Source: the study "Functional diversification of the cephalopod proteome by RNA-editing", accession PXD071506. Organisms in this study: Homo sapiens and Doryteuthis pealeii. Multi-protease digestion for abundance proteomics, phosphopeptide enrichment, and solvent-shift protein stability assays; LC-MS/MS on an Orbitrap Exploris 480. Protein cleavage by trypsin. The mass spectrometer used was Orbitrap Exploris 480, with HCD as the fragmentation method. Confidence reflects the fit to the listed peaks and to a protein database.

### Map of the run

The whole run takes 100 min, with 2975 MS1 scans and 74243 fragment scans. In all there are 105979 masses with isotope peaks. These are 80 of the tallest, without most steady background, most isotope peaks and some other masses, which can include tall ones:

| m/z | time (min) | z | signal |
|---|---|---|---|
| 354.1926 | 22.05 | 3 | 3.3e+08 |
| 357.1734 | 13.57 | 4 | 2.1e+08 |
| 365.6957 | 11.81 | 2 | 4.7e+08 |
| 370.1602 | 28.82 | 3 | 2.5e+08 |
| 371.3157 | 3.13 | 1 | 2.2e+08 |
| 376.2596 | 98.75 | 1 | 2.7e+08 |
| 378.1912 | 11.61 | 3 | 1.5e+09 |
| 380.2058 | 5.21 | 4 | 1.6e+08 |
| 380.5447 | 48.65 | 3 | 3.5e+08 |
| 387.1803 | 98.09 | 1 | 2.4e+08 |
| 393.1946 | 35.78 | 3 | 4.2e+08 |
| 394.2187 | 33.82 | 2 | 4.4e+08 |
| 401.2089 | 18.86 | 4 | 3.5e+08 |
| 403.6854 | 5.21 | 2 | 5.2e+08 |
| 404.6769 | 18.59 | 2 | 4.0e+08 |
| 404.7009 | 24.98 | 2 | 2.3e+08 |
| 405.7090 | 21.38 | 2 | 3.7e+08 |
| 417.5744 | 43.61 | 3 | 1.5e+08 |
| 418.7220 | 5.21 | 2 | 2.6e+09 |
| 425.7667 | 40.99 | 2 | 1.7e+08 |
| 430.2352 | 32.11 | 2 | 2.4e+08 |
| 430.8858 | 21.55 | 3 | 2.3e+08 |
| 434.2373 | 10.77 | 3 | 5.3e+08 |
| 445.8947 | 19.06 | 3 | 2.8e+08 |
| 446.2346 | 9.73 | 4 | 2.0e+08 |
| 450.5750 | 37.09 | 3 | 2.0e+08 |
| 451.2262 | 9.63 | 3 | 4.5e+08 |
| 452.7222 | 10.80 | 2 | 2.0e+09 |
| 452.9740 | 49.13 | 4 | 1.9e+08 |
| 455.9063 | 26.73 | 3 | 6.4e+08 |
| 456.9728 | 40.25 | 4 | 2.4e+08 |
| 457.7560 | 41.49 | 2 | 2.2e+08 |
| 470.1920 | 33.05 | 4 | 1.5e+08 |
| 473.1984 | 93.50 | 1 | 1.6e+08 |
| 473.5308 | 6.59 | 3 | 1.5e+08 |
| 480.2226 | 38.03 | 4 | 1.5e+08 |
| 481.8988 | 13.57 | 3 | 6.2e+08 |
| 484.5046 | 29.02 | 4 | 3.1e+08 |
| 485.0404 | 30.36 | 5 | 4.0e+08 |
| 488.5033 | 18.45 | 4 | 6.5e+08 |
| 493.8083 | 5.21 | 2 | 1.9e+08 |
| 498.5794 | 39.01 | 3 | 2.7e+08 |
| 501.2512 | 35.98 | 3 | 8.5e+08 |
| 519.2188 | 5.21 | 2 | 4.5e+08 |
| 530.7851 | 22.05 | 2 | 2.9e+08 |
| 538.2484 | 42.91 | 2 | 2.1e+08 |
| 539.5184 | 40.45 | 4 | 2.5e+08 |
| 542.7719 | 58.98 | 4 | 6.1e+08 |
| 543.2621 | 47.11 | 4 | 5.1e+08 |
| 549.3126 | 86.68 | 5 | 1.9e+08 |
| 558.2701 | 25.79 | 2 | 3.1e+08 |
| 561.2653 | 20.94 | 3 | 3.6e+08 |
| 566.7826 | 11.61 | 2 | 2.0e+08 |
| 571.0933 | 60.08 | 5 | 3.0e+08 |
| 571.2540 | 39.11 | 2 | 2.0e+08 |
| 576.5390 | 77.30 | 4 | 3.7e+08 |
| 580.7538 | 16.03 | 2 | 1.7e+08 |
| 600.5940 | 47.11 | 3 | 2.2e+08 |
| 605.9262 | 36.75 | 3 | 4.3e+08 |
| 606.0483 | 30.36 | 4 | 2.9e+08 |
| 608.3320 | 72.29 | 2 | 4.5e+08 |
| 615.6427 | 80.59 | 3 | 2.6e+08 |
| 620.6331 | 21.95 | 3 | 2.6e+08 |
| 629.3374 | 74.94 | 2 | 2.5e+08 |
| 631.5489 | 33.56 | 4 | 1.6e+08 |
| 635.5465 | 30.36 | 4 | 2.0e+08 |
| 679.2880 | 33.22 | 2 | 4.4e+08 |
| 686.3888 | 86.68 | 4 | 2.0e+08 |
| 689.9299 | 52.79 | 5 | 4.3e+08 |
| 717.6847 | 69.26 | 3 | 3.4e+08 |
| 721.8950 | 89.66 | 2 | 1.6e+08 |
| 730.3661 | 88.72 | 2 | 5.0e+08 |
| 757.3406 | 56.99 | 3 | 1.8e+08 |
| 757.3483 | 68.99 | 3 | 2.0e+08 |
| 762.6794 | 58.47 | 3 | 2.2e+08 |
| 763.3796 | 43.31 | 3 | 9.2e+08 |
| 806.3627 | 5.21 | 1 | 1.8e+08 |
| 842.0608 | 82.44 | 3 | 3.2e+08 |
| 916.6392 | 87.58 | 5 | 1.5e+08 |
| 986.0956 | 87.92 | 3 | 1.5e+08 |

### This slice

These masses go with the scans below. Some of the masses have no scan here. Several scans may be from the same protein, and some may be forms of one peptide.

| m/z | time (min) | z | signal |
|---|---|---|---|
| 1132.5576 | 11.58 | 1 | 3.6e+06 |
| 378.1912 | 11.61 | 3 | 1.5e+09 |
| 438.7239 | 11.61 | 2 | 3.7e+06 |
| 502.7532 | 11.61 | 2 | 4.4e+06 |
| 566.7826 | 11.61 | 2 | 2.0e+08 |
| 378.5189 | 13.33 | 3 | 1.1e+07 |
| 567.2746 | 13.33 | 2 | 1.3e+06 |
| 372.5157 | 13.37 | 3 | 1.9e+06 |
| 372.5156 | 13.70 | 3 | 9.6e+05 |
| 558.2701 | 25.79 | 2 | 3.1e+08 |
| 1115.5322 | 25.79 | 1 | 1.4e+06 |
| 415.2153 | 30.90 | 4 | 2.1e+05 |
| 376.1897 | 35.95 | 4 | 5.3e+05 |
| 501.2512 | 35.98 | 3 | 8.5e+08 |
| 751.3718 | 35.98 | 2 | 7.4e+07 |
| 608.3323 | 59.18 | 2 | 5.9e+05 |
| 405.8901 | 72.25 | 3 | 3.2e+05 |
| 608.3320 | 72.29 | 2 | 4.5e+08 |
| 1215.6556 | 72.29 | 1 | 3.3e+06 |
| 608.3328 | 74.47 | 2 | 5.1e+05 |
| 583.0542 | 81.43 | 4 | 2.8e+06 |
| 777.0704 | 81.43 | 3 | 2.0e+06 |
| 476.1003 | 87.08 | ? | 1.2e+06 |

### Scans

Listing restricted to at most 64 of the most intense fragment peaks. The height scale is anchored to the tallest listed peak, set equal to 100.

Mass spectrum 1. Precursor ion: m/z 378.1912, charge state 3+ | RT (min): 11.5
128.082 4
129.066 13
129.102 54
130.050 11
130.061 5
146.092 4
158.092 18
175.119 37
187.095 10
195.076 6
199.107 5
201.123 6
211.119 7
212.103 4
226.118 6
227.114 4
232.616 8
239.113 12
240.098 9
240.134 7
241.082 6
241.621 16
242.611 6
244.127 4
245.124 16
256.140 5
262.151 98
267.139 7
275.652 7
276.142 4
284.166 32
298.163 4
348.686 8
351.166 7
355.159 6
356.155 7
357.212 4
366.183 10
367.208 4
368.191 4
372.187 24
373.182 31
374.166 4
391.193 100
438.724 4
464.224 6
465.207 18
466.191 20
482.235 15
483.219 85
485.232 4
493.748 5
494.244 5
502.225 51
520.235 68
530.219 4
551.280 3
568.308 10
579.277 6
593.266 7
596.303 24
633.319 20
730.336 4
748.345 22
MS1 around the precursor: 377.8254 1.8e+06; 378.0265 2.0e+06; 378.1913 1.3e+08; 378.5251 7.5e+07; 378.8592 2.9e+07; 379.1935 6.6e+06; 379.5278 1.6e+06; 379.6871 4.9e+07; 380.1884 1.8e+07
Proposed peptide: QQKDLEESR [99%]
Protein: 70 kDa neurofilament protein (Q01241, Doryteuthis pealeii)
Fragment annotation:
128.082 4 ?
129.066 13 ?
129.102 54 ?
130.050 11 ?
130.061 5 ?
146.092 4 ?
158.092 18 y1-NH3+
175.119 37 y1+
187.095 10 y3-H2O++
195.076 6 ?
199.107 5 ?
201.123 6 ?
211.119 7 ?
212.103 4 ?
226.118 6 ?
227.114 4 ?
232.616 8 ?
239.113 12 b2-H2O+
240.098 9 b2-NH3+
240.134 7 ?
241.082 6 ?
241.621 16 b4-H2O++
242.611 6 ?
244.127 4 internal KD
245.124 16 y2-NH3+
256.140 5 ?
262.151 98 y2+
267.139 7 ?
275.652 7 ?
276.142 4 ?
284.166 32 ?
298.163 4 b5-H2O++
348.686 8 ?
351.166 7 ?
355.159 6 ?
356.155 7 ?
357.212 4 internal KDL
366.183 10 ?
367.208 4 b3-H2O+
368.191 4 b3-NH3+
372.187 24 precursor-H2O+++
373.182 31 y3-H2O+
374.166 4 y3-NH3+
391.193 100 y3+
438.724 4 y7++
464.224 6 ?
465.207 18 ?
466.191 20 ?
482.235 15 b4-H2O+
483.219 85 b4-NH3+
485.232 4 ?
493.748 5 y8-H2O++
494.244 5 y8-NH3++
502.225 51 y4-H2O+
520.235 68 y4+
530.219 4 ?
551.280 3 ?
568.308 10 ?
579.277 6 ?
593.266 7 ?
596.303 24 b5-NH3+
633.319 20 y5+
730.336 4 y6-H2O+
748.345 22 y6+

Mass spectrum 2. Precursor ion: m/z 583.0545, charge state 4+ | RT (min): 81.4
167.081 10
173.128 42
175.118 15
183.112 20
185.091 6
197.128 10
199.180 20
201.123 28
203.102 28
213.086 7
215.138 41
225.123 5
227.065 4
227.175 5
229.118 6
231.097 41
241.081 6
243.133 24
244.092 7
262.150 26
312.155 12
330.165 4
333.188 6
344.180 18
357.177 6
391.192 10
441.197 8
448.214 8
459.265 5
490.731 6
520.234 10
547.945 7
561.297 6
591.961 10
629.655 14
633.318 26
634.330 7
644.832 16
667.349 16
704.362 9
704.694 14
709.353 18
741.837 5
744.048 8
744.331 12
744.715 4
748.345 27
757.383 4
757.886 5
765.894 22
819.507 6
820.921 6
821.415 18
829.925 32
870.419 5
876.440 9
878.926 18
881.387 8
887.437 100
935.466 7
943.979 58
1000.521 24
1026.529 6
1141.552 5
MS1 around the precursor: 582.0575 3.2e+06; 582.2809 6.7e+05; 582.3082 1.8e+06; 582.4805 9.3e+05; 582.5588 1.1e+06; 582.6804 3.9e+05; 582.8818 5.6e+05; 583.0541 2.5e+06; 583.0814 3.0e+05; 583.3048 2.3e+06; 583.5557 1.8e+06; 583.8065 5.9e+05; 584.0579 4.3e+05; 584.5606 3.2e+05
Compared with scan 1, the neutral mass is about 1196.64 Da heavier. The peaks in common include scan 1's y1+, y2+, y3+, y4+, y5+ and y6+.
Proposed peptide: VTELIDQLERQQKDLEESR [99%]
Protein: 70 kDa neurofilament protein (Q01241, Doryteuthis pealeii)
Fragment annotation:
167.081 10 ?
173.128 42 a2+
175.118 15 y1+
183.112 20 b2-H2O+
185.091 6 ?
197.128 10 ?
199.180 20 internal LI-CO
201.123 28 b2+
203.102 28 internal TE-CO
213.086 7 internal TE-H2O
215.138 41 internal EL-CO
225.123 5 internal EL-H2O
227.065 4 ?
227.175 5 internal LI
229.118 6 internal ID
231.097 41 internal TE
241.081 6 ?
243.133 24 internal EL
244.092 7 internal DQ
262.150 26 y2+
312.155 12 b3-H2O+
330.165 4 b3+
333.188 6 ?
344.180 18 internal TEL
357.177 6 internal IDQ
391.192 10 y3+
441.197 8 ?
448.214 8 ?
459.265 5 ?
490.731 6 ?
520.234 10 y4+
547.945 7 ?
561.297 6 ?
591.961 10 y14+++
629.655 14 y15+++
633.318 26 y5+
634.330 7 ?
644.832 16 y10++
667.349 16 y16+++
704.362 9 ?
704.694 14 ?
709.353 18 y11++
741.837 5 ?
744.048 8 y18+++
744.331 12 ?
744.715 4 ?
748.345 27 y6+
757.383 4 y12-NH3++
757.886 5 y12-NH3++ isotope
765.894 22 y12++
819.507 6 ?
820.921 6 y13-H2O++
821.415 18 y13-NH3++
829.925 32 y13++
870.419 5 ?
876.440 9 y7+
878.926 18 y14-NH3++
881.387 8 ?
887.437 100 y14++
935.466 7 y15-NH3++
943.979 58 y15++
1000.521 24 y16++
1026.529 6 ?
1141.552 5 ?

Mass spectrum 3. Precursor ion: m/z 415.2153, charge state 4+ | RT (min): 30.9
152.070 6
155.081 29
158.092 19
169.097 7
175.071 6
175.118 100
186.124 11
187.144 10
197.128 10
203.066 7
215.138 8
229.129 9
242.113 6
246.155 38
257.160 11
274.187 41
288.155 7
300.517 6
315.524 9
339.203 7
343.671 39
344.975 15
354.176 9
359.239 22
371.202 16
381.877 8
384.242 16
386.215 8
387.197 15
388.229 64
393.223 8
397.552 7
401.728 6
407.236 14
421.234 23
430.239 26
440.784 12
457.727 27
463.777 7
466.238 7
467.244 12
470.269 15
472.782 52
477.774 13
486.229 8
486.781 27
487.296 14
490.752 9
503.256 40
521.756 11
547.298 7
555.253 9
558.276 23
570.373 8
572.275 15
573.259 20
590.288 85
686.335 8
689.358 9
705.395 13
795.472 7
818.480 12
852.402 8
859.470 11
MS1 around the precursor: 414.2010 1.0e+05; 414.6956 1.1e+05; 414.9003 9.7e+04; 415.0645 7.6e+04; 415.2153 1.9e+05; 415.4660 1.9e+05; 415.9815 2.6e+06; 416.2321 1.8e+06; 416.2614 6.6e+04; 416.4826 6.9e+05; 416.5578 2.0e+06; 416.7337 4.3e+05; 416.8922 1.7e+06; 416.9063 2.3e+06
Proposed peptide: RTYHQIDQEQIAR [99%]
Protein: 70 kDa neurofilament protein (Q01241, Doryteuthis pealeii)
Fragment annotation:
152.070 6 ?
155.081 29 ?
158.092 19 y1-NH3+
169.097 7 ?
175.071 6 ?
175.118 100 y1+
186.124 11 ?
187.144 10 ?
197.128 10 ?
203.066 7 ?
215.138 8 ?
229.129 9 y2-NH3+
242.113 6 ?
246.155 38 y2+
257.160 11 ?
274.187 41 ?
288.155 7 ?
300.517 6 ?
315.524 9 ?
339.203 7 ?
343.671 39 b5++
344.975 15 ?
354.176 9 ?
359.239 22 y3+
371.202 16 ?
381.877 8 ?
384.242 16 ?
386.215 8 ?
387.197 15 ?
388.229 64 ?
393.223 8 a3+
397.552 7 ?
401.728 6 ?
407.236 14 ?
421.234 23 ?
430.239 26 ?
440.784 12 ?
457.727 27 b7++
463.777 7 ?
466.238 7 ?
467.244 12 ?
470.269 15 y4-NH3+
472.782 52 ?
477.774 13 ?
486.229 8 ?
486.781 27 ?
487.296 14 y4+
490.752 9 ?
503.256 40 ?
521.756 11 b8++
547.298 7 ?
555.253 9 ?
558.276 23 b4+
570.373 8 ?
572.275 15 ?
573.259 20 ?
590.288 85 ?
686.335 8 b5+
689.358 9 ?
705.395 13 ?
795.472 7 ?
818.480 12 ?
852.402 8 ?
859.470 11 ?

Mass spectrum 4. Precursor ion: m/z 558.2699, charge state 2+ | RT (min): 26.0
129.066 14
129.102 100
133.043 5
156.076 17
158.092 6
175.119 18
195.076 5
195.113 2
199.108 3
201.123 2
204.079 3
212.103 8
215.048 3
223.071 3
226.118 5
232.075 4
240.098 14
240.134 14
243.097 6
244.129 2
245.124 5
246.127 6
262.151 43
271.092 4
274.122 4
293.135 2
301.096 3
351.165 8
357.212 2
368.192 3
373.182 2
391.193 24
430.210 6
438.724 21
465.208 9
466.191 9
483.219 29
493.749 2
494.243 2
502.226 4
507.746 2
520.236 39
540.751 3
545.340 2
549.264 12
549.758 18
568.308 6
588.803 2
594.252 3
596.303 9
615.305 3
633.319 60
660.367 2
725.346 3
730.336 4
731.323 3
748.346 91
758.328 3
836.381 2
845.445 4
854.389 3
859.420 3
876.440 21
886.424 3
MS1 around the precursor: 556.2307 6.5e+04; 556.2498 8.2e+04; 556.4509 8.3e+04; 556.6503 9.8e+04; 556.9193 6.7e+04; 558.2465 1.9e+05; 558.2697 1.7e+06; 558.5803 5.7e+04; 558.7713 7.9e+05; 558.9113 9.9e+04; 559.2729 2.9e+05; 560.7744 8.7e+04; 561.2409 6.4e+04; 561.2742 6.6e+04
Compared with scan 1, this peptide measures about 17.03 Da lighter. Recurring here: that scan's y1+, y2+, y3+, y4+, y5+, y6+ and y7++.
Proposed peptide: (-17.03)-QQKDLEESR [99%]
Protein: 70 kDa neurofilament protein (Q01241, Doryteuthis pealeii)
Fragment annotation:
129.066 14 ?
129.102 100 ?
133.043 5 ?
156.076 17 ?
158.092 6 y1-NH3+
175.119 18 y1+
195.076 5 ?
195.113 2 ?
199.108 3 ?
201.123 2 ?
204.079 3 ?
212.103 8 a2+
215.048 3 ?
223.071 3 b2-NH3+
226.118 5 ?
232.075 4 ?
240.098 14 b2+
240.134 14 ?
243.097 6 ?
244.129 2 internal KD
245.124 5 y2-NH3+
246.127 6 ?
262.151 43 y2+
271.092 4 ?
274.122 4 ?
293.135 2 ?
301.096 3 ?
351.165 8 b3-NH3+
357.212 2 internal KDL
368.192 3 b3+
373.182 2 y3-H2O+
391.193 24 y3+
430.210 6 y7-NH3++
438.724 21 y7++
465.208 9 b4-H2O+
466.191 9 b4-NH3+
483.219 29 b4+
493.749 2 y8-H2O++
494.243 2 y8-NH3++
502.226 4 y4-H2O+
507.746 2 ?
520.236 39 y4+
540.751 3 ?
545.340 2 ?
549.264 12 precursor-H2O++
549.758 18 precursor-NH3++
568.308 6 a5+
588.803 2 ?
594.252 3 ?
596.303 9 b5+
615.305 3 y5-H2O+
633.319 60 y5+
660.367 2 ?
725.346 3 b6+
730.336 4 y6-H2O+
731.323 3 y6-NH3+
748.346 91 y6+
758.328 3 ?
836.381 2 b7-H2O+
845.445 4 ?
854.389 3 b7+
859.420 3 y7-NH3+
876.440 21 y7+
886.424 3 ?

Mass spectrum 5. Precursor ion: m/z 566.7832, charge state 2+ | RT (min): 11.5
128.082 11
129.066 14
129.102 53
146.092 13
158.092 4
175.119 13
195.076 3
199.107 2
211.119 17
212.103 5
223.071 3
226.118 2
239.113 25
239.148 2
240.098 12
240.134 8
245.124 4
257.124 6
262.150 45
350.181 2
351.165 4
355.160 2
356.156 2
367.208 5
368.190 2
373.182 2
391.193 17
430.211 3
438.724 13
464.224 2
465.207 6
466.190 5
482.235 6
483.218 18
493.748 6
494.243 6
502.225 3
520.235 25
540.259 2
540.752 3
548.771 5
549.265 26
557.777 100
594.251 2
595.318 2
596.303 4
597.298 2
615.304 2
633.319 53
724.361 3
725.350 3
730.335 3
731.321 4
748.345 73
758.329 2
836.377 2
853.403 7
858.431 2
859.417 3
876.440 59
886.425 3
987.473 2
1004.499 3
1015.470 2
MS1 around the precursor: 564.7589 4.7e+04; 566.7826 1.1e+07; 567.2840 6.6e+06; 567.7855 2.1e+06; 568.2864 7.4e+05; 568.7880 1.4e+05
Same neutral mass as scan 1, at another charge and at about the same time. Recurring here: that scan's y1+, y2+, y3+, y4+, y5+, y6+ and y7++.
Proposed peptide: QQKDLEESR [99%]
Protein: 70 kDa neurofilament protein (Q01241, Doryteuthis pealeii)
Fragment annotation:
128.082 11 ?
129.066 14 ?
129.102 53 ?
146.092 13 ?
158.092 4 y1-NH3+
175.119 13 y1+
195.076 3 ?
199.107 2 ?
211.119 17 ?
212.103 5 ?
223.071 3 ?
226.118 2 ?
239.113 25 b2-H2O+
239.148 2 ?
240.098 12 b2-NH3+
240.134 8 ?
245.124 4 y2-NH3+
257.124 6 b2+
262.150 45 y2+
350.181 2 ?
351.165 4 ?
355.160 2 ?
356.156 2 ?
367.208 5 b3-H2O+
368.190 2 b3-NH3+
373.182 2 y3-H2O+
391.193 17 y3+
430.211 3 y7-NH3++
438.724 13 y7++
464.224 2 ?
465.207 6 ?
466.190 5 ?
482.235 6 b4-H2O+
483.218 18 b4-NH3+
493.748 6 y8-H2O++
494.243 6 y8-NH3++
502.225 3 y4-H2O+
520.235 25 y4+
540.259 2 ?
540.752 3 ?
548.771 5 ?
549.265 26 ?
557.777 100 precursor-H2O++
594.251 2 ?
595.318 2 b5-H2O+
596.303 4 b5-NH3+
597.298 2 ?
615.304 2 y5-H2O+
633.319 53 y5+
724.361 3 b6-H2O+
725.350 3 b6-NH3+
730.335 3 y6-H2O+
731.321 4 y6-NH3+
748.345 73 y6+
758.329 2 ?
836.377 2 ?
853.403 7 b7-H2O+
858.431 2 y7-H2O+
859.417 3 y7-NH3+
876.440 59 y7+
886.425 3 ?
987.473 2 y8-NH3+
1004.499 3 y8+
1015.470 2 ?

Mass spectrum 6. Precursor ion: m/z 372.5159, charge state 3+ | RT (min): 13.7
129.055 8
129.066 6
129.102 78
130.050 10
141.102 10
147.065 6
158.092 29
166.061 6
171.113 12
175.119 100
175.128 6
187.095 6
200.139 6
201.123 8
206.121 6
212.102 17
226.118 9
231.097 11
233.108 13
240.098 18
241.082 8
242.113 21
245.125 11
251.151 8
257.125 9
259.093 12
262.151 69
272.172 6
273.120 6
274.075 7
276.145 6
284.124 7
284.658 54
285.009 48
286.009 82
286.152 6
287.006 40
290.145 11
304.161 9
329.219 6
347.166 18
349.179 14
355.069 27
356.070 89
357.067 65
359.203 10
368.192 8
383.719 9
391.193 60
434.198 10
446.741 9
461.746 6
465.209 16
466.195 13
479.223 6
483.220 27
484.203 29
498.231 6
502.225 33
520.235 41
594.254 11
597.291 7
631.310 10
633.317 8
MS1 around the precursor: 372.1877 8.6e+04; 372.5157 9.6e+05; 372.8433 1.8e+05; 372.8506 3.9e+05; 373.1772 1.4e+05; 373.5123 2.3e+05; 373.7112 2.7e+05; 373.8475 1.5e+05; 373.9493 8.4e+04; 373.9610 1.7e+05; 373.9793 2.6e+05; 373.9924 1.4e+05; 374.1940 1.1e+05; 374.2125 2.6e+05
Same neutral mass as scan 4, at another charge, but 12 min earlier. Recurring here: scan 4's b2+, b3+, b4+, y1+, y2+, y3+, y4+ and y5+.
Proposed peptide: (-17.03)-QQKDLEESR [99%]
Protein: 70 kDa neurofilament protein (Q01241, Doryteuthis pealeii)
Fragment annotation:
129.055 8 ?
129.066 6 ?
129.102 78 ?
130.050 10 ?
141.102 10 ?
147.065 6 ?
158.092 29 y1-NH3+
166.061 6 ?
171.113 12 ?
175.119 100 y1+
175.128 6 ?
187.095 6 y3-H2O++
200.139 6 ?
201.123 8 ?
206.121 6 ?
212.102 17 a2+
226.118 9 ?
231.097 11 ?
233.108 13 b4-H2O++
240.098 18 b2+
241.082 8 ?
242.113 21 b4++
245.125 11 y2-NH3+
251.151 8 ?
257.125 9 ?
259.093 12 ?
262.151 69 y2+
272.172 6 ?
273.120 6 ?
274.075 7 ?
276.145 6 ?
284.124 7 ?
284.658 54 ?
285.009 48 ?
286.009 82 ?
286.152 6 ?
287.006 40 ?
290.145 11 b5-NH3++
304.161 9 ?
329.219 6 ?
347.166 18 ?
349.179 14 ?
355.069 27 ?
356.070 89 ?
357.067 65 ?
359.203 10 ?
368.192 8 b3+
383.719 9 ?
391.193 60 y3+
434.198 10 ?
446.741 9 ?
461.746 6 ?
465.209 16 b4-H2O+
466.195 13 b4-NH3+
479.223 6 ?
483.220 27 b4+
484.203 29 ?
498.231 6 ?
502.225 33 y4-H2O+
520.235 41 y4+
594.254 11 ?
597.291 7 ?
631.310 10 ?
633.317 8 y5+

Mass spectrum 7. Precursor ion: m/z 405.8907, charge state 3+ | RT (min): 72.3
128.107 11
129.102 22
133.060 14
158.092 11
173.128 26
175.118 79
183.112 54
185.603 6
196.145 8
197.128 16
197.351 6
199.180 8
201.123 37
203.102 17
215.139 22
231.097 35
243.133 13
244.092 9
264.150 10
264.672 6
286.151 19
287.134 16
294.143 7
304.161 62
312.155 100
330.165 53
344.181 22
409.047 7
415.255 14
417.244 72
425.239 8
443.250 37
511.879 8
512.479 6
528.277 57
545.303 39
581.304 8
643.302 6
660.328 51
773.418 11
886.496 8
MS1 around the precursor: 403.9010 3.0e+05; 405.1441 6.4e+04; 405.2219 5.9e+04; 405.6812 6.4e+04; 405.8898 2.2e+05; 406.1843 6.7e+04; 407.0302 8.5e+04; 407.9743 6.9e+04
Relative to scan 2, the neutral mass is about 1113.54 Da lighter. The peaks in common include that scan's b2+, b3+ and y1+.
Proposed peptide: VTELIDQLER [99%]
Protein: 70 kDa neurofilament protein (Q01241, Doryteuthis pealeii)
Fragment annotation:
128.107 11 ?
129.102 22 ?
133.060 14 ?
158.092 11 y1-NH3+
173.128 26 a2+
175.118 79 y1+
183.112 54 b2-H2O+
185.603 6 ?
196.145 8 ?
197.128 16 ?
197.351 6 ?
199.180 8 ?
201.123 37 b2+
203.102 17 internal TE-CO
215.139 22 internal EL-CO
231.097 35 internal TE
243.133 13 internal EL
244.092 9 internal DQ
264.150 10 y4-H2O++
264.672 6 ?
286.151 19 y2-H2O+
287.134 16 y2-NH3+
294.143 7 ?
304.161 62 y2+
312.155 100 b3-H2O+
330.165 53 b3+
344.181 22 internal TEL
409.047 7 ?
415.255 14 a4+
417.244 72 y3+
425.239 8 b4-H2O+
443.250 37 b4+
511.879 8 ?
512.479 6 ?
528.277 57 y4-NH3+
545.303 39 y4+
581.304 8 ?
643.302 6 y5-NH3+
660.328 51 y5+
773.418 11 y6+
886.496 8 y7+

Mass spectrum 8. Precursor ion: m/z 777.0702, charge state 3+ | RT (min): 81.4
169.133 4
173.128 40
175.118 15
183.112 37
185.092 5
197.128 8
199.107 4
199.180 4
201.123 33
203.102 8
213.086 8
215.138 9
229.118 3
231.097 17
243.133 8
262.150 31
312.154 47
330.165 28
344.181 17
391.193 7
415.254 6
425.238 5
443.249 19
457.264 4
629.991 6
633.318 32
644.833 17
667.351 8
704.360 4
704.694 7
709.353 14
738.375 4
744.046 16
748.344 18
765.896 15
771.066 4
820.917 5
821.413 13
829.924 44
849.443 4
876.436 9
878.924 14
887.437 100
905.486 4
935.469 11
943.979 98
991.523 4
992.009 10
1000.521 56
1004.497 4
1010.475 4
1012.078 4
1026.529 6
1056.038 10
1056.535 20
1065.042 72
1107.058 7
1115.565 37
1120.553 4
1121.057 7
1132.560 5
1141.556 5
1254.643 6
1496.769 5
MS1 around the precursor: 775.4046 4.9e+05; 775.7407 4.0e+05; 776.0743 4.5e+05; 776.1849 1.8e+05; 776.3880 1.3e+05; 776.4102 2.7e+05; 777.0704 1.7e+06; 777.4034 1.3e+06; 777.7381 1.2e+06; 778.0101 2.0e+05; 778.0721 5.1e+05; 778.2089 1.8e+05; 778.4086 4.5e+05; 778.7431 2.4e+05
Same neutral mass as scan 2, at another charge and at about the same time. The peaks in common include that scan's y11++, y12++, y13++, y14++, y15++, y16++, y16+++ and y18+++.
Proposed peptide: VTELIDQLERQQKDLEESR [99%]
Protein: 70 kDa neurofilament protein (Q01241, Doryteuthis pealeii)
Fragment annotation:
169.133 4 ?
173.128 40 a2+
175.118 15 y1+
183.112 37 b2-H2O+
185.092 5 ?
197.128 8 ?
199.107 4 ?
199.180 4 ?
201.123 33 b2+
203.102 8 internal TE-CO
213.086 8 internal TE-H2O
215.138 9 internal EL-CO
229.118 3 internal ID
231.097 17 internal TE
243.133 8 internal EL
262.150 31 y2+
312.154 47 b3-H2O+
330.165 28 b3+
344.181 17 internal TEL
391.193 7 y3+
415.254 6 a4+
425.238 5 b4-H2O+
443.249 19 b4+
457.264 4 internal TELI
629.991 6 ?
633.318 32 y5+
644.833 17 y10++
667.351 8 y16+++
704.360 4 ?
704.694 7 ?
709.353 14 y11++
738.375 4 ?
744.046 16 y18+++
748.344 18 y6+
765.896 15 y12++
771.066 4 precursor-H2O+++
820.917 5 y13-H2O++
821.413 13 y13-NH3++
829.924 44 y13++
849.443 4 ?
876.436 9 y7+
878.924 14 y14-NH3++
887.437 100 y14++
905.486 4 b15++
935.469 11 y15-NH3++
943.979 98 y15++
991.523 4 y16-H2O++
992.009 10 y16-NH3++
1000.521 56 y16++
1004.497 4 y8+
1010.475 4 ?
1012.078 4 ?
1026.529 6 ?
1056.038 10 y17-H2O++
1056.535 20 y17-NH3++
1065.042 72 y17++
1107.058 7 y18-NH3++
1115.565 37 y18++
1120.553 4 ?
1121.057 7 ?
1132.560 5 y9+
1141.556 5 ?
1254.643 6 ?
1496.769 5 ?

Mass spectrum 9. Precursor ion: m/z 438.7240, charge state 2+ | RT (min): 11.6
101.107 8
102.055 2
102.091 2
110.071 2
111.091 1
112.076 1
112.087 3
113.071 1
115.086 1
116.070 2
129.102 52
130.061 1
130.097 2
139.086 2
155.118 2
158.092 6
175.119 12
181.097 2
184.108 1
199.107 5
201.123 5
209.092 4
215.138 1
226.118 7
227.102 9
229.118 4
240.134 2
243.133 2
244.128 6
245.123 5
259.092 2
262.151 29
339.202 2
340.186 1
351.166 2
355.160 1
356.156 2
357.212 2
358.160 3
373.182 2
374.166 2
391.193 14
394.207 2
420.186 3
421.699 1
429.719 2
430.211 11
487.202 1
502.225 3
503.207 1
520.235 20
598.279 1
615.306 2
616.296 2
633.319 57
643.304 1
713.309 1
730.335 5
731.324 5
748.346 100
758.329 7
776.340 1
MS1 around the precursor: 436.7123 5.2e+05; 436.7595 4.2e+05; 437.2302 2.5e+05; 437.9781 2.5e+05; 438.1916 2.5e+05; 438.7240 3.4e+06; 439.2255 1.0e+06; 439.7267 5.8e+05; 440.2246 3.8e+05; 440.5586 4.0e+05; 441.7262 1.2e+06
Against scan 1, this peptide measures about 256.12 Da lighter. The two peak together, so the shorter may have broken off the longer in the ion source. Shared peaks include scan 1's y1+, y2+, y3+, y4+, y5+ and y6+.
Proposed peptide: KDLEESR [99%]
Protein: 70 kDa neurofilament protein (Q01241, Doryteuthis pealeii)
Fragment annotation:
101.107 8 a1+
102.055 2 imm(E)
102.091 2 ?
110.071 2 ?
111.091 1 ?
112.076 1 ?
112.087 3 imm(R-NH3)
113.071 1 ?
115.086 1 ?
116.070 2 ?
129.102 52 ?
130.061 1 ?
130.097 2 ?
139.086 2 ?
155.118 2 ?
158.092 6 y1-NH3+
175.119 12 y1+
181.097 2 ?
184.108 1 ?
199.107 5 ?
201.123 5 internal DL-CO
209.092 4 ?
215.138 1 internal LE-CO
226.118 7 b2-H2O+
227.102 9 b2-NH3+
229.118 4 internal DL
240.134 2 ?
243.133 2 internal LE
244.128 6 b2+
245.123 5 y2-NH3+
259.092 2 internal EE
262.151 29 y2+
339.202 2 b3-H2O+
340.186 1 b3-NH3+
351.166 2 ?
355.160 1 ?
356.156 2 ?
357.212 2 b3+
358.160 3 internal DLE
373.182 2 y3-H2O+
374.166 2 y3-NH3+
391.193 14 y3+
394.207 2 ?
420.186 3 ?
421.699 1 ?
429.719 2 precursor-H2O++
430.211 11 precursor-NH3++
487.202 1 internal DLEE
502.225 3 y4-H2O+
503.207 1 y4-NH3+
520.235 20 y4+
598.279 1 ?
615.306 2 ?
616.296 2 y5-NH3+
633.319 57 y5+
643.304 1 ?
713.309 1 ?
730.335 5 y6-H2O+
731.324 5 y6-NH3+
748.346 100 y6+
758.329 7 ?
776.340 1 ?

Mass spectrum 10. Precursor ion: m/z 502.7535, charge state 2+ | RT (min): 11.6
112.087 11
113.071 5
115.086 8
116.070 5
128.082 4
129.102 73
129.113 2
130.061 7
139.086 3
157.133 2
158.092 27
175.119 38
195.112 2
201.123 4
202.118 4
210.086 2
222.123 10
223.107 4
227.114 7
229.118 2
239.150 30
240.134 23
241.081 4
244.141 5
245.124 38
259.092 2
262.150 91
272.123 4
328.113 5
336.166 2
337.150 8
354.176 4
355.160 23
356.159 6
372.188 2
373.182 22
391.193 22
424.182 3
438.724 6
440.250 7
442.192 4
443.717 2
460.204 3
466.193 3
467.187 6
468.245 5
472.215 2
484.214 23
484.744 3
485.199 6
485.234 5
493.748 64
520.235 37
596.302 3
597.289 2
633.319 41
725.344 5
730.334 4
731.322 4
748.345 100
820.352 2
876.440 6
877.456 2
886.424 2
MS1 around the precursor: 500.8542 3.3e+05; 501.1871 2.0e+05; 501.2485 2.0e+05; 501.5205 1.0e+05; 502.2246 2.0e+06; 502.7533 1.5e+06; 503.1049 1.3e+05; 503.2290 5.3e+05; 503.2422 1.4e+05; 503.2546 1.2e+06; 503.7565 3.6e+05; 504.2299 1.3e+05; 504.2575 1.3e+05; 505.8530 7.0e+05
Against scan 9, the neutral mass is about 128.06 Da heavier. The two peak together, so the shorter may have broken off the longer in the ion source. The peaks in common include that scan's y1+, y2+, y3+, y4+, y5+ and y6+. Shifted by that mass: scan 9's b2+ to 372.19 (b3+ here).
Proposed peptide: QKDLEESR [99%]
Protein: 70 kDa neurofilament protein (Q01241, Doryteuthis pealeii)
Fragment annotation:
112.087 11 imm(R-NH3)
113.071 5 ?
115.086 8 ?
116.070 5 ?
128.082 4 ?
129.102 73 ?
129.113 2 imm(R)
130.061 7 ?
139.086 3 ?
157.133 2 ?
158.092 27 y1-NH3+
175.119 38 y1+
195.112 2 ?
201.123 4 internal DL-CO
202.118 4 ?
210.086 2 ?
222.123 10 ?
223.107 4 ?
227.114 7 ?
229.118 2 internal DL
239.150 30 b2-H2O+
240.134 23 b2-NH3+
241.081 4 internal EE-H2O
244.141 5 y2-H2O+
245.124 38 y2-NH3+
259.092 2 internal EE
262.150 91 y2+
272.123 4 ?
328.113 5 ?
336.166 2 ?
337.150 8 ?
354.176 4 b3-H2O+
355.160 23 b3-NH3+
356.159 6 ?
372.188 2 b3+
373.182 22 y3-H2O+
391.193 22 y3+
424.182 3 ?
438.724 6 y7++
440.250 7 ?
442.192 4 ?
443.717 2 ?
460.204 3 ?
466.193 3 ?
467.187 6 ?
468.245 5 b4-NH3+
472.215 2 ?
484.214 23 ?
484.744 3 ?
485.199 6 ?
485.234 5 ?
493.748 64 precursor-H2O++
520.235 37 y4+
596.302 3 b5-H2O+
597.289 2 b5-NH3+
633.319 41 y5+
725.344 5 b6-H2O+
730.334 4 y6-H2O+
731.322 4 y6-NH3+
748.345 100 y6+
820.352 2 ?
876.440 6 y7+
877.456 2 ?
886.424 2 ?

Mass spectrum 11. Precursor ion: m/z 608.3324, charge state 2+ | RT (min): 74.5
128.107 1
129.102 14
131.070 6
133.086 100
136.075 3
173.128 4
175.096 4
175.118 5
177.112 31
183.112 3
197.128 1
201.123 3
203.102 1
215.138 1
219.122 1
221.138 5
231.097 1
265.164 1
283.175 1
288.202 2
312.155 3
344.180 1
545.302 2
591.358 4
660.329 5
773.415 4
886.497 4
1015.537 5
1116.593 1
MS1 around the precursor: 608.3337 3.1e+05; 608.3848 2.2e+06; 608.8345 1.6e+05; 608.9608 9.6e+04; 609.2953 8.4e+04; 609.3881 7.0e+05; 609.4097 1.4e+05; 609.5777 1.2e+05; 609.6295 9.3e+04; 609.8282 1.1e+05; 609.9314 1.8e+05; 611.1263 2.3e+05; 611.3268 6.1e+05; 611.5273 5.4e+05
The same neutral mass as scan 7, in a different charge state, but 2 min later. Recurring here: that scan's b2+, y1+, y4+, y5+, y6+ and y7+.
Proposed peptide: VTELIDQLER [99%]
Protein: 70 kDa neurofilament protein (Q01241, Doryteuthis pealeii)
Fragment annotation:
128.107 1 ?
129.102 14 ?
131.070 6 ?
133.086 100 ?
136.075 3 ?
173.128 4 a2+
175.096 4 ?
175.118 5 y1+
177.112 31 ?
183.112 3 b2-H2O+
197.128 1 ?
201.123 3 b2+
203.102 1 ?
215.138 1 ?
219.122 1 ?
221.138 5 ?
231.097 1 ?
265.164 1 ?
283.175 1 ?
288.202 2 ?
312.155 3 b3-H2O+
344.180 1 ?
545.302 2 y4+
591.358 4 ?
660.329 5 y5+
773.415 4 y6+
886.497 4 y7+
1015.537 5 y8+
1116.593 1 y9+

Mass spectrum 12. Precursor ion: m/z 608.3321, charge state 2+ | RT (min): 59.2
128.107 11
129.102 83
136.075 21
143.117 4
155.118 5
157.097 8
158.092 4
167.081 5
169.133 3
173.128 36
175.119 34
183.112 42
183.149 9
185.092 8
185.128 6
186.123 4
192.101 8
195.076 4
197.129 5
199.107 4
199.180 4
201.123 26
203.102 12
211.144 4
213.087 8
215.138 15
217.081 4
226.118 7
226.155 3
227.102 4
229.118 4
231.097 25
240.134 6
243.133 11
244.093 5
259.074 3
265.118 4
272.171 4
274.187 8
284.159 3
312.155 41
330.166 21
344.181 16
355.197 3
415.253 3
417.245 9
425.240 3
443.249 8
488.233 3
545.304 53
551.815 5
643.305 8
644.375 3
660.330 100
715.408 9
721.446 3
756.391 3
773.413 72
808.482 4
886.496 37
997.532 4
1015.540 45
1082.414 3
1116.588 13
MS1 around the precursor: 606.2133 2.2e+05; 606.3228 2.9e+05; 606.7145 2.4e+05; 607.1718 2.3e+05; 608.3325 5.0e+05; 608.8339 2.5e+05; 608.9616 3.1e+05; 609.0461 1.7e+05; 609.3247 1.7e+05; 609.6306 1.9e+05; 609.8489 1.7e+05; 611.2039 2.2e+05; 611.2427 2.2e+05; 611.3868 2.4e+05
Same precursor as scan 11, but 15 min earlier. The peaks in common include that scan's b2+, y1+, y4+, y5+, y6+, y7+, y8+ and y9+.
Proposed peptide: VTELIDQLER [99%]
Protein: 70 kDa neurofilament protein (Q01241, Doryteuthis pealeii)
Fragment annotation:
128.107 11 ?
129.102 83 ?
136.075 21 ?
143.117 4 ?
155.118 5 ?
157.097 8 ?
158.092 4 y1-NH3+
167.081 5 ?
169.133 3 ?
173.128 36 a2+
175.119 34 y1+
183.112 42 b2-H2O+
183.149 9 ?
185.092 8 ?
185.128 6 ?
186.123 4 ?
192.101 8 ?
195.076 4 ?
197.129 5 ?
199.107 4 ?
199.180 4 ?
201.123 26 b2+
203.102 12 internal TE-CO
211.144 4 ?
213.087 8 internal TE-H2O
215.138 15 internal EL-CO
217.081 4 ?
226.118 7 ?
226.155 3 ?
227.102 4 ?
229.118 4 internal ID
231.097 25 internal TE
240.134 6 ?
243.133 11 internal EL
244.093 5 internal DQ
259.074 3 ?
265.118 4 ?
272.171 4 ?
274.187 8 ?
284.159 3 ?
312.155 41 b3-H2O+
330.166 21 b3+
344.181 16 internal TEL
355.197 3 ?
415.253 3 a4+
417.245 9 y3+
425.240 3 b4-H2O+
443.249 8 b4+
488.233 3 ?
545.304 53 y4+
551.815 5 ?
643.305 8 y5-NH3+
644.375 3 ?
660.330 100 y5+
715.408 9 ?
721.446 3 ?
756.391 3 y6-NH3+
773.413 72 y6+
808.482 4 ?
886.496 37 y7+
997.532 4 y8-H2O+
1015.540 45 y8+
1082.414 3 ?
1116.588 13 y9+

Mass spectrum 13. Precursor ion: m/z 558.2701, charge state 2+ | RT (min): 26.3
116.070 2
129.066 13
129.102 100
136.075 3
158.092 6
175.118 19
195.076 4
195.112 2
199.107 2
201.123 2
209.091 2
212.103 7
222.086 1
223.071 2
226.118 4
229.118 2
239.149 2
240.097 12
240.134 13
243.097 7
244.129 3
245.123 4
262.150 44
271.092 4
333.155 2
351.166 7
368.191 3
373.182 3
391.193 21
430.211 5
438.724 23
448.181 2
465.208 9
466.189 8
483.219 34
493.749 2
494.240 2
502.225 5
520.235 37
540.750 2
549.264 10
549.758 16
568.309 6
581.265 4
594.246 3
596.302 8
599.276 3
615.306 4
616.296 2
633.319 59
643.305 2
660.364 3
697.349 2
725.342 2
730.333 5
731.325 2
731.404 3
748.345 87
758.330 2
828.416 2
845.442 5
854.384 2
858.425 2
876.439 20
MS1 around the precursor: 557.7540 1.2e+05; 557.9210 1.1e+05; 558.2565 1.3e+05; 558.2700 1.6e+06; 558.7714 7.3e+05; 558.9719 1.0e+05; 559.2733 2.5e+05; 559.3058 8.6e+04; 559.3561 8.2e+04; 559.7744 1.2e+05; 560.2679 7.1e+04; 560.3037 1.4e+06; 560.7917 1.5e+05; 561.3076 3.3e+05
Same neutral mass as scan 6, at another charge, but 13 min later. The peaks in common include that scan's b2+, b3+, b4+, y1+, y2+, y3+, y4+ and y5+.
Proposed peptide: (-17.03)-QQKDLEESR [99%]
Protein: 70 kDa neurofilament protein (Q01241, Doryteuthis pealeii)
Fragment annotation:
116.070 2 ?
129.066 13 ?
129.102 100 ?
136.075 3 ?
158.092 6 y1-NH3+
175.118 19 y1+
195.076 4 ?
195.112 2 ?
199.107 2 ?
201.123 2 internal DL-CO
209.091 2 ?
212.103 7 a2+
222.086 1 b2-H2O+
223.071 2 b2-NH3+
226.118 4 ?
229.118 2 internal DL
239.149 2 ?
240.097 12 b2+
240.134 13 ?
243.097 7 ?
244.129 3 internal KD
245.123 4 y2-NH3+
262.150 44 y2+
271.092 4 ?
333.155 2 ?
351.166 7 b3-NH3+
368.191 3 b3+
373.182 3 y3-H2O+
391.193 21 y3+
430.211 5 y7-NH3++
438.724 23 y7++
448.181 2 ?
465.208 9 b4-H2O+
466.189 8 b4-NH3+
483.219 34 b4+
493.749 2 y8-H2O++
494.240 2 y8-NH3++
502.225 5 y4-H2O+
520.235 37 y4+
540.750 2 ?
549.264 10 precursor-H2O++
549.758 16 precursor-NH3++
568.309 6 a5+
581.265 4 ?
594.246 3 ?
596.302 8 b5+
599.276 3 ?
615.306 4 y5-H2O+
616.296 2 y5-NH3+
633.319 59 y5+
643.305 2 ?
660.364 3 ?
697.349 2 a6+
725.342 2 b6+
730.333 5 y6-H2O+
731.325 2 y6-NH3+
731.404 3 ?
748.345 87 y6+
758.330 2 ?
828.416 2 ?
845.442 5 ?
854.384 2 b7+
858.425 2 y7-H2O+
876.439 20 y7+

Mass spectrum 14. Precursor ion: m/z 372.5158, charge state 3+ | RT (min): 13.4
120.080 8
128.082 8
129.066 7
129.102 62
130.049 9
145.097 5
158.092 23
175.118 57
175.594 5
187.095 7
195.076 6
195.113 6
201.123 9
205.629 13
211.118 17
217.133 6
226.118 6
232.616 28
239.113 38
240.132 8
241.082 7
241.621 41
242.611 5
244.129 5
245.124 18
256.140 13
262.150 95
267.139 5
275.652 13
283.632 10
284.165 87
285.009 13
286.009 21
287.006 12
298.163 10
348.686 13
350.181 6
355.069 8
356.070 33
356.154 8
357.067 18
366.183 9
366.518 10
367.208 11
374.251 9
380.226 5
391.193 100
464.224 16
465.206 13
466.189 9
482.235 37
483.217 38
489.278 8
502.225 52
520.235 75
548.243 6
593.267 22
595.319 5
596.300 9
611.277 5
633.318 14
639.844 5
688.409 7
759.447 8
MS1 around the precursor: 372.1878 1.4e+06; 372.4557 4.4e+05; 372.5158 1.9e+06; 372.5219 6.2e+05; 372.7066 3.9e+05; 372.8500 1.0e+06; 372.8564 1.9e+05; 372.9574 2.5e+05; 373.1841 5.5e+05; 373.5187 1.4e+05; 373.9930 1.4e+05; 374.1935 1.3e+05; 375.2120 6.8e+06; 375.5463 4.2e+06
The same neutral mass as scan 13, at another charge, but 13 min earlier. The peaks in common include that scan's b4+, b5+, y1+, y2+, y3+, y4+ and y5+.
Proposed peptide: (-17.03)-QQKDLEESR [99%]
Protein: 70 kDa neurofilament protein (Q01241, Doryteuthis pealeii)
Fragment annotation:
120.080 8 ?
128.082 8 ?
129.066 7 ?
129.102 62 ?
130.049 9 ?
145.097 5 ?
158.092 23 y1-NH3+
175.118 57 y1+
175.594 5 b3-H2O++
187.095 7 y3-H2O++
195.076 6 ?
195.113 6 ?
201.123 9 ?
205.629 13 ?
211.118 17 ?
217.133 6 ?
226.118 6 ?
232.616 28 ?
239.113 38 ?
240.132 8 ?
241.082 7 ?
241.621 41 ?
242.611 5 ?
244.129 5 internal KD
245.124 18 y2-NH3+
256.140 13 ?
262.150 95 y2+
267.139 5 ?
275.652 13 ?
283.632 10 ?
284.165 87 ?
285.009 13 ?
286.009 21 ?
287.006 12 ?
298.163 10 ?
348.686 13 ?
350.181 6 b3-H2O+
355.069 8 ?
356.070 33 ?
356.154 8 ?
357.067 18 ?
366.183 9 ?
366.518 10 ?
367.208 11 ?
374.251 9 ?
380.226 5 ?
391.193 100 y3+
464.224 16 ?
465.206 13 b4-H2O+
466.189 9 b4-NH3+
482.235 37 ?
483.217 38 b4+
489.278 8 ?
502.225 52 y4-H2O+
520.235 75 y4+
548.243 6 ?
593.267 22 ?
595.319 5 ?
596.300 9 b5+
611.277 5 ?
633.318 14 y5+
639.844 5 ?
688.409 7 ?
759.447 8 ?

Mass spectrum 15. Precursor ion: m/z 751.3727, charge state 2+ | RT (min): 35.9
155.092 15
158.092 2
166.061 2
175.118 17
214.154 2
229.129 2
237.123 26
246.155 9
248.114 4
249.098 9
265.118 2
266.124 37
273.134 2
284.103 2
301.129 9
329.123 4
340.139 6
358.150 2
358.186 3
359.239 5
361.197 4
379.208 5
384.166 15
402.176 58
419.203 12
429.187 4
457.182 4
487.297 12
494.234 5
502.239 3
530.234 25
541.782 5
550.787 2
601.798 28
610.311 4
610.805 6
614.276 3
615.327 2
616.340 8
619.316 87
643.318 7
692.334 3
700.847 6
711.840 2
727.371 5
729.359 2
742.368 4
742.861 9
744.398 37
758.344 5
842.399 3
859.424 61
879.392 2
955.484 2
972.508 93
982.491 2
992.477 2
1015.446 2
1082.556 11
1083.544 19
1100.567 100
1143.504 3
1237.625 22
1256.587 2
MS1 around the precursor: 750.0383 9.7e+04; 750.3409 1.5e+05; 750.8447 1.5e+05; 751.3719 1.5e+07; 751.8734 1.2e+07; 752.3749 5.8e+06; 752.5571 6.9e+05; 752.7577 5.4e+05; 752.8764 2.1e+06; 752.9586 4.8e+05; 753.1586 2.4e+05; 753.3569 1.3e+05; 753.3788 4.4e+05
Against scan 3, the neutral mass is about 156.10 Da lighter. The peaks in common include scan 3's y1+, y2+, y3+ and y4+. Moved by the same mass: scan 3's b4+ to 402.18 (b3+ here), b5+ to 530.23 (b4+ here).
Proposed peptide: TYHQIDQEQIAR [99%]
Protein: 70 kDa neurofilament protein (Q01241, Doryteuthis pealeii)
Fragment annotation:
155.092 15 ?
158.092 2 y1-NH3+
166.061 2 ?
175.118 17 y1+
214.154 2 ?
229.129 2 y2-NH3+
237.123 26 a2+
246.155 9 y2+
248.114 4 ?
249.098 9 ?
265.118 2 b2+
266.124 37 internal HQ
273.134 2 internal YH-CO
284.103 2 ?
301.129 9 internal YH
329.123 4 ?
340.139 6 ?
358.150 2 ?
358.186 3 ?
359.239 5 y3+
361.197 4 ?
379.208 5 internal HQI
384.166 15 b3-H2O+
402.176 58 b3+
419.203 12 ?
429.187 4 internal YHQ
457.182 4 ?
487.297 12 y4+
494.234 5 internal HQID
502.239 3 a4+
530.234 25 b4+
541.782 5 y9-H2O++
550.787 2 y9++
601.798 28 ?
610.311 4 y10-H2O++
610.805 6 y10-NH3++
614.276 3 ?
615.327 2 a5+
616.340 8 y5+
619.316 87 y10++
643.318 7 b5+
692.334 3 y11-NH3++
700.847 6 y11++
711.840 2 ?
727.371 5 y6-NH3+
729.359 2 ?
742.368 4 precursor-H2O++
742.861 9 precursor-NH3++
744.398 37 y6+
758.344 5 b6+
842.399 3 y7-NH3+
859.424 61 y7+
879.392 2 ?
955.484 2 y8-NH3+
972.508 93 y8+
982.491 2 ?
992.477 2 ?
1015.446 2 b8+
1082.556 11 y9-H2O+
1083.544 19 y9-NH3+
1100.567 100 y9+
1143.504 3 b9+
1237.625 22 y10+
1256.587 2 b10+

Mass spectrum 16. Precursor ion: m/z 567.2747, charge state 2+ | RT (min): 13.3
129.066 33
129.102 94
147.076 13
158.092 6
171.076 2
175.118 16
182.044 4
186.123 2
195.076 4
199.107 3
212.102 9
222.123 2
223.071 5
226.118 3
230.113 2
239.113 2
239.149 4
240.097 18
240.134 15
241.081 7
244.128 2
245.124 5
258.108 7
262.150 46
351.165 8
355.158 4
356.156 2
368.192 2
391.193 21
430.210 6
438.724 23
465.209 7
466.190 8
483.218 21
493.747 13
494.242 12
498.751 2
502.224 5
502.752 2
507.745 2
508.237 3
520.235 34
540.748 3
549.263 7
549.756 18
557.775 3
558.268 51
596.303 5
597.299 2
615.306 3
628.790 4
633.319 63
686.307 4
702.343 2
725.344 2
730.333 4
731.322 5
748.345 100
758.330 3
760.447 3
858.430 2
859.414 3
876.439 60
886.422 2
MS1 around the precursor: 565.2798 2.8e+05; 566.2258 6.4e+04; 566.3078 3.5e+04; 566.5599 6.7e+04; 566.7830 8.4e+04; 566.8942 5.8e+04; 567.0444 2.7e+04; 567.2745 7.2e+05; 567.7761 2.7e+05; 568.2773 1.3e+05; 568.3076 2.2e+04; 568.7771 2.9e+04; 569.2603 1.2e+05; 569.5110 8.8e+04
Compared with scan 5, this peptide measures about 0.98 Da heavier. Recurring here: scan 5's y1+, y2+, y3+, y4+, y5+, y6+, y7+ and y7++. Shifted by that mass: scan 5's b2+ to 258.11.
Proposed peptide: Q(+0.98)QKDLEESR [98%]
Protein: 70 kDa neurofilament protein (Q01241, Doryteuthis pealeii)
Fragment annotation:
129.066 33 ?
129.102 94 ?
147.076 13 ?
158.092 6 y1-NH3+
171.076 2 ?
175.118 16 y1+
182.044 4 ?
186.123 2 ?
195.076 4 ?
199.107 3 ?
212.102 9 ?
222.123 2 ?
223.071 5 ?
226.118 3 ?
230.113 2 a2+
239.113 2 ?
239.149 4 ?
240.097 18 b2-H2O+
240.134 15 ?
241.081 7 b2-NH3+
244.128 2 internal KD
245.124 5 y2-NH3+
258.108 7 b2+
262.150 46 y2+
351.165 8 ?
355.158 4 ?
356.156 2 ?
368.192 2 b3-H2O+
391.193 21 y3+
430.210 6 y7-NH3++
438.724 23 y7++
465.209 7 ?
466.190 8 ?
483.218 21 b4-H2O+
493.747 13 y8-H2O++
494.242 12 y8-NH3++
498.751 2 ?
502.224 5 y4-H2O+
502.752 2 y8++
507.745 2 ?
508.237 3 ?
520.235 34 y4+
540.748 3 ?
549.263 7 ?
549.756 18 ?
557.775 3 ?
558.268 51 precursor-H2O++
596.303 5 b5-H2O+
597.299 2 ?
615.306 3 y5-H2O+
628.790 4 ?
633.319 63 y5+
686.307 4 ?
702.343 2 ?
725.344 2 b6-H2O+
730.333 4 y6-H2O+
731.322 5 y6-NH3+
748.345 100 y6+
758.330 3 ?
760.447 3 ?
858.430 2 y7-H2O+
859.414 3 y7-NH3+
876.439 60 y7+
886.422 2 ?

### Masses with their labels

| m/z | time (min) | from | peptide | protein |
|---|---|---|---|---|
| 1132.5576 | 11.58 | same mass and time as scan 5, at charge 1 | QQKDLEESR | 70 kDa neurofilament protein (Q01241) |
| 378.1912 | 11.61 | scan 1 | QQKDLEESR | 70 kDa neurofilament protein (Q01241) |
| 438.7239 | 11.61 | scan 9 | KDLEESR | 70 kDa neurofilament protein (Q01241) |
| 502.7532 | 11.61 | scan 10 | QKDLEESR | 70 kDa neurofilament protein (Q01241) |
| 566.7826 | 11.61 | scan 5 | QQKDLEESR | 70 kDa neurofilament protein (Q01241) |
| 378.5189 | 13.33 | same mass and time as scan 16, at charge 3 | Q(+0.98)QKDLEESR | 70 kDa neurofilament protein (Q01241) |
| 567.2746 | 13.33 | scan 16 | Q(+0.98)QKDLEESR | 70 kDa neurofilament protein (Q01241) |
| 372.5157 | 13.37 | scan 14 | (-17.03)-QQKDLEESR | 70 kDa neurofilament protein (Q01241) |
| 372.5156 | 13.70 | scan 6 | (-17.03)-QQKDLEESR | 70 kDa neurofilament protein (Q01241) |
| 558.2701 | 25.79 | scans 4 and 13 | (-17.03)-QQKDLEESR | 70 kDa neurofilament protein (Q01241) |
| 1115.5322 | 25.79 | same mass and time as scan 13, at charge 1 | (-17.03)-QQKDLEESR | 70 kDa neurofilament protein (Q01241) |
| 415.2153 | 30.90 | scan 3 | RTYHQIDQEQIAR | 70 kDa neurofilament protein (Q01241) |
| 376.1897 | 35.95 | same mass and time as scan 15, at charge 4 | TYHQIDQEQIAR | 70 kDa neurofilament protein (Q01241) |
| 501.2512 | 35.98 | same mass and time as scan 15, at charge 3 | TYHQIDQEQIAR | 70 kDa neurofilament protein (Q01241) |
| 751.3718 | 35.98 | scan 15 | TYHQIDQEQIAR | 70 kDa neurofilament protein (Q01241) |
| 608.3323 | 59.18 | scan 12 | VTELIDQLER | 70 kDa neurofilament protein (Q01241) |
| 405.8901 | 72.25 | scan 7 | VTELIDQLER | 70 kDa neurofilament protein (Q01241) |
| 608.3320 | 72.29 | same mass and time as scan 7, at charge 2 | VTELIDQLER | 70 kDa neurofilament protein (Q01241) |
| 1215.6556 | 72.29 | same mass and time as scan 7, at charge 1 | VTELIDQLER | 70 kDa neurofilament protein (Q01241) |
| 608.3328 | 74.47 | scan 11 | VTELIDQLER | 70 kDa neurofilament protein (Q01241) |
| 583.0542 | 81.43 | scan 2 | VTELIDQLERQQKDLEESR | 70 kDa neurofilament protein (Q01241) |
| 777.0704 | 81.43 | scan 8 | VTELIDQLERQQKDLEESR | 70 kDa neurofilament protein (Q01241) |
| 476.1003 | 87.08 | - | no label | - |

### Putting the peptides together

- Scans 1, 2, 3, 4, 5, 6, 7, 8, 9, 10, 11, 12, 13, 14, 15 and 16: 7 peptides of 70 kDa neurofilament protein (Q01241, Doryteuthis pealeii). These scans cover residues 171-201 of its 615 residues.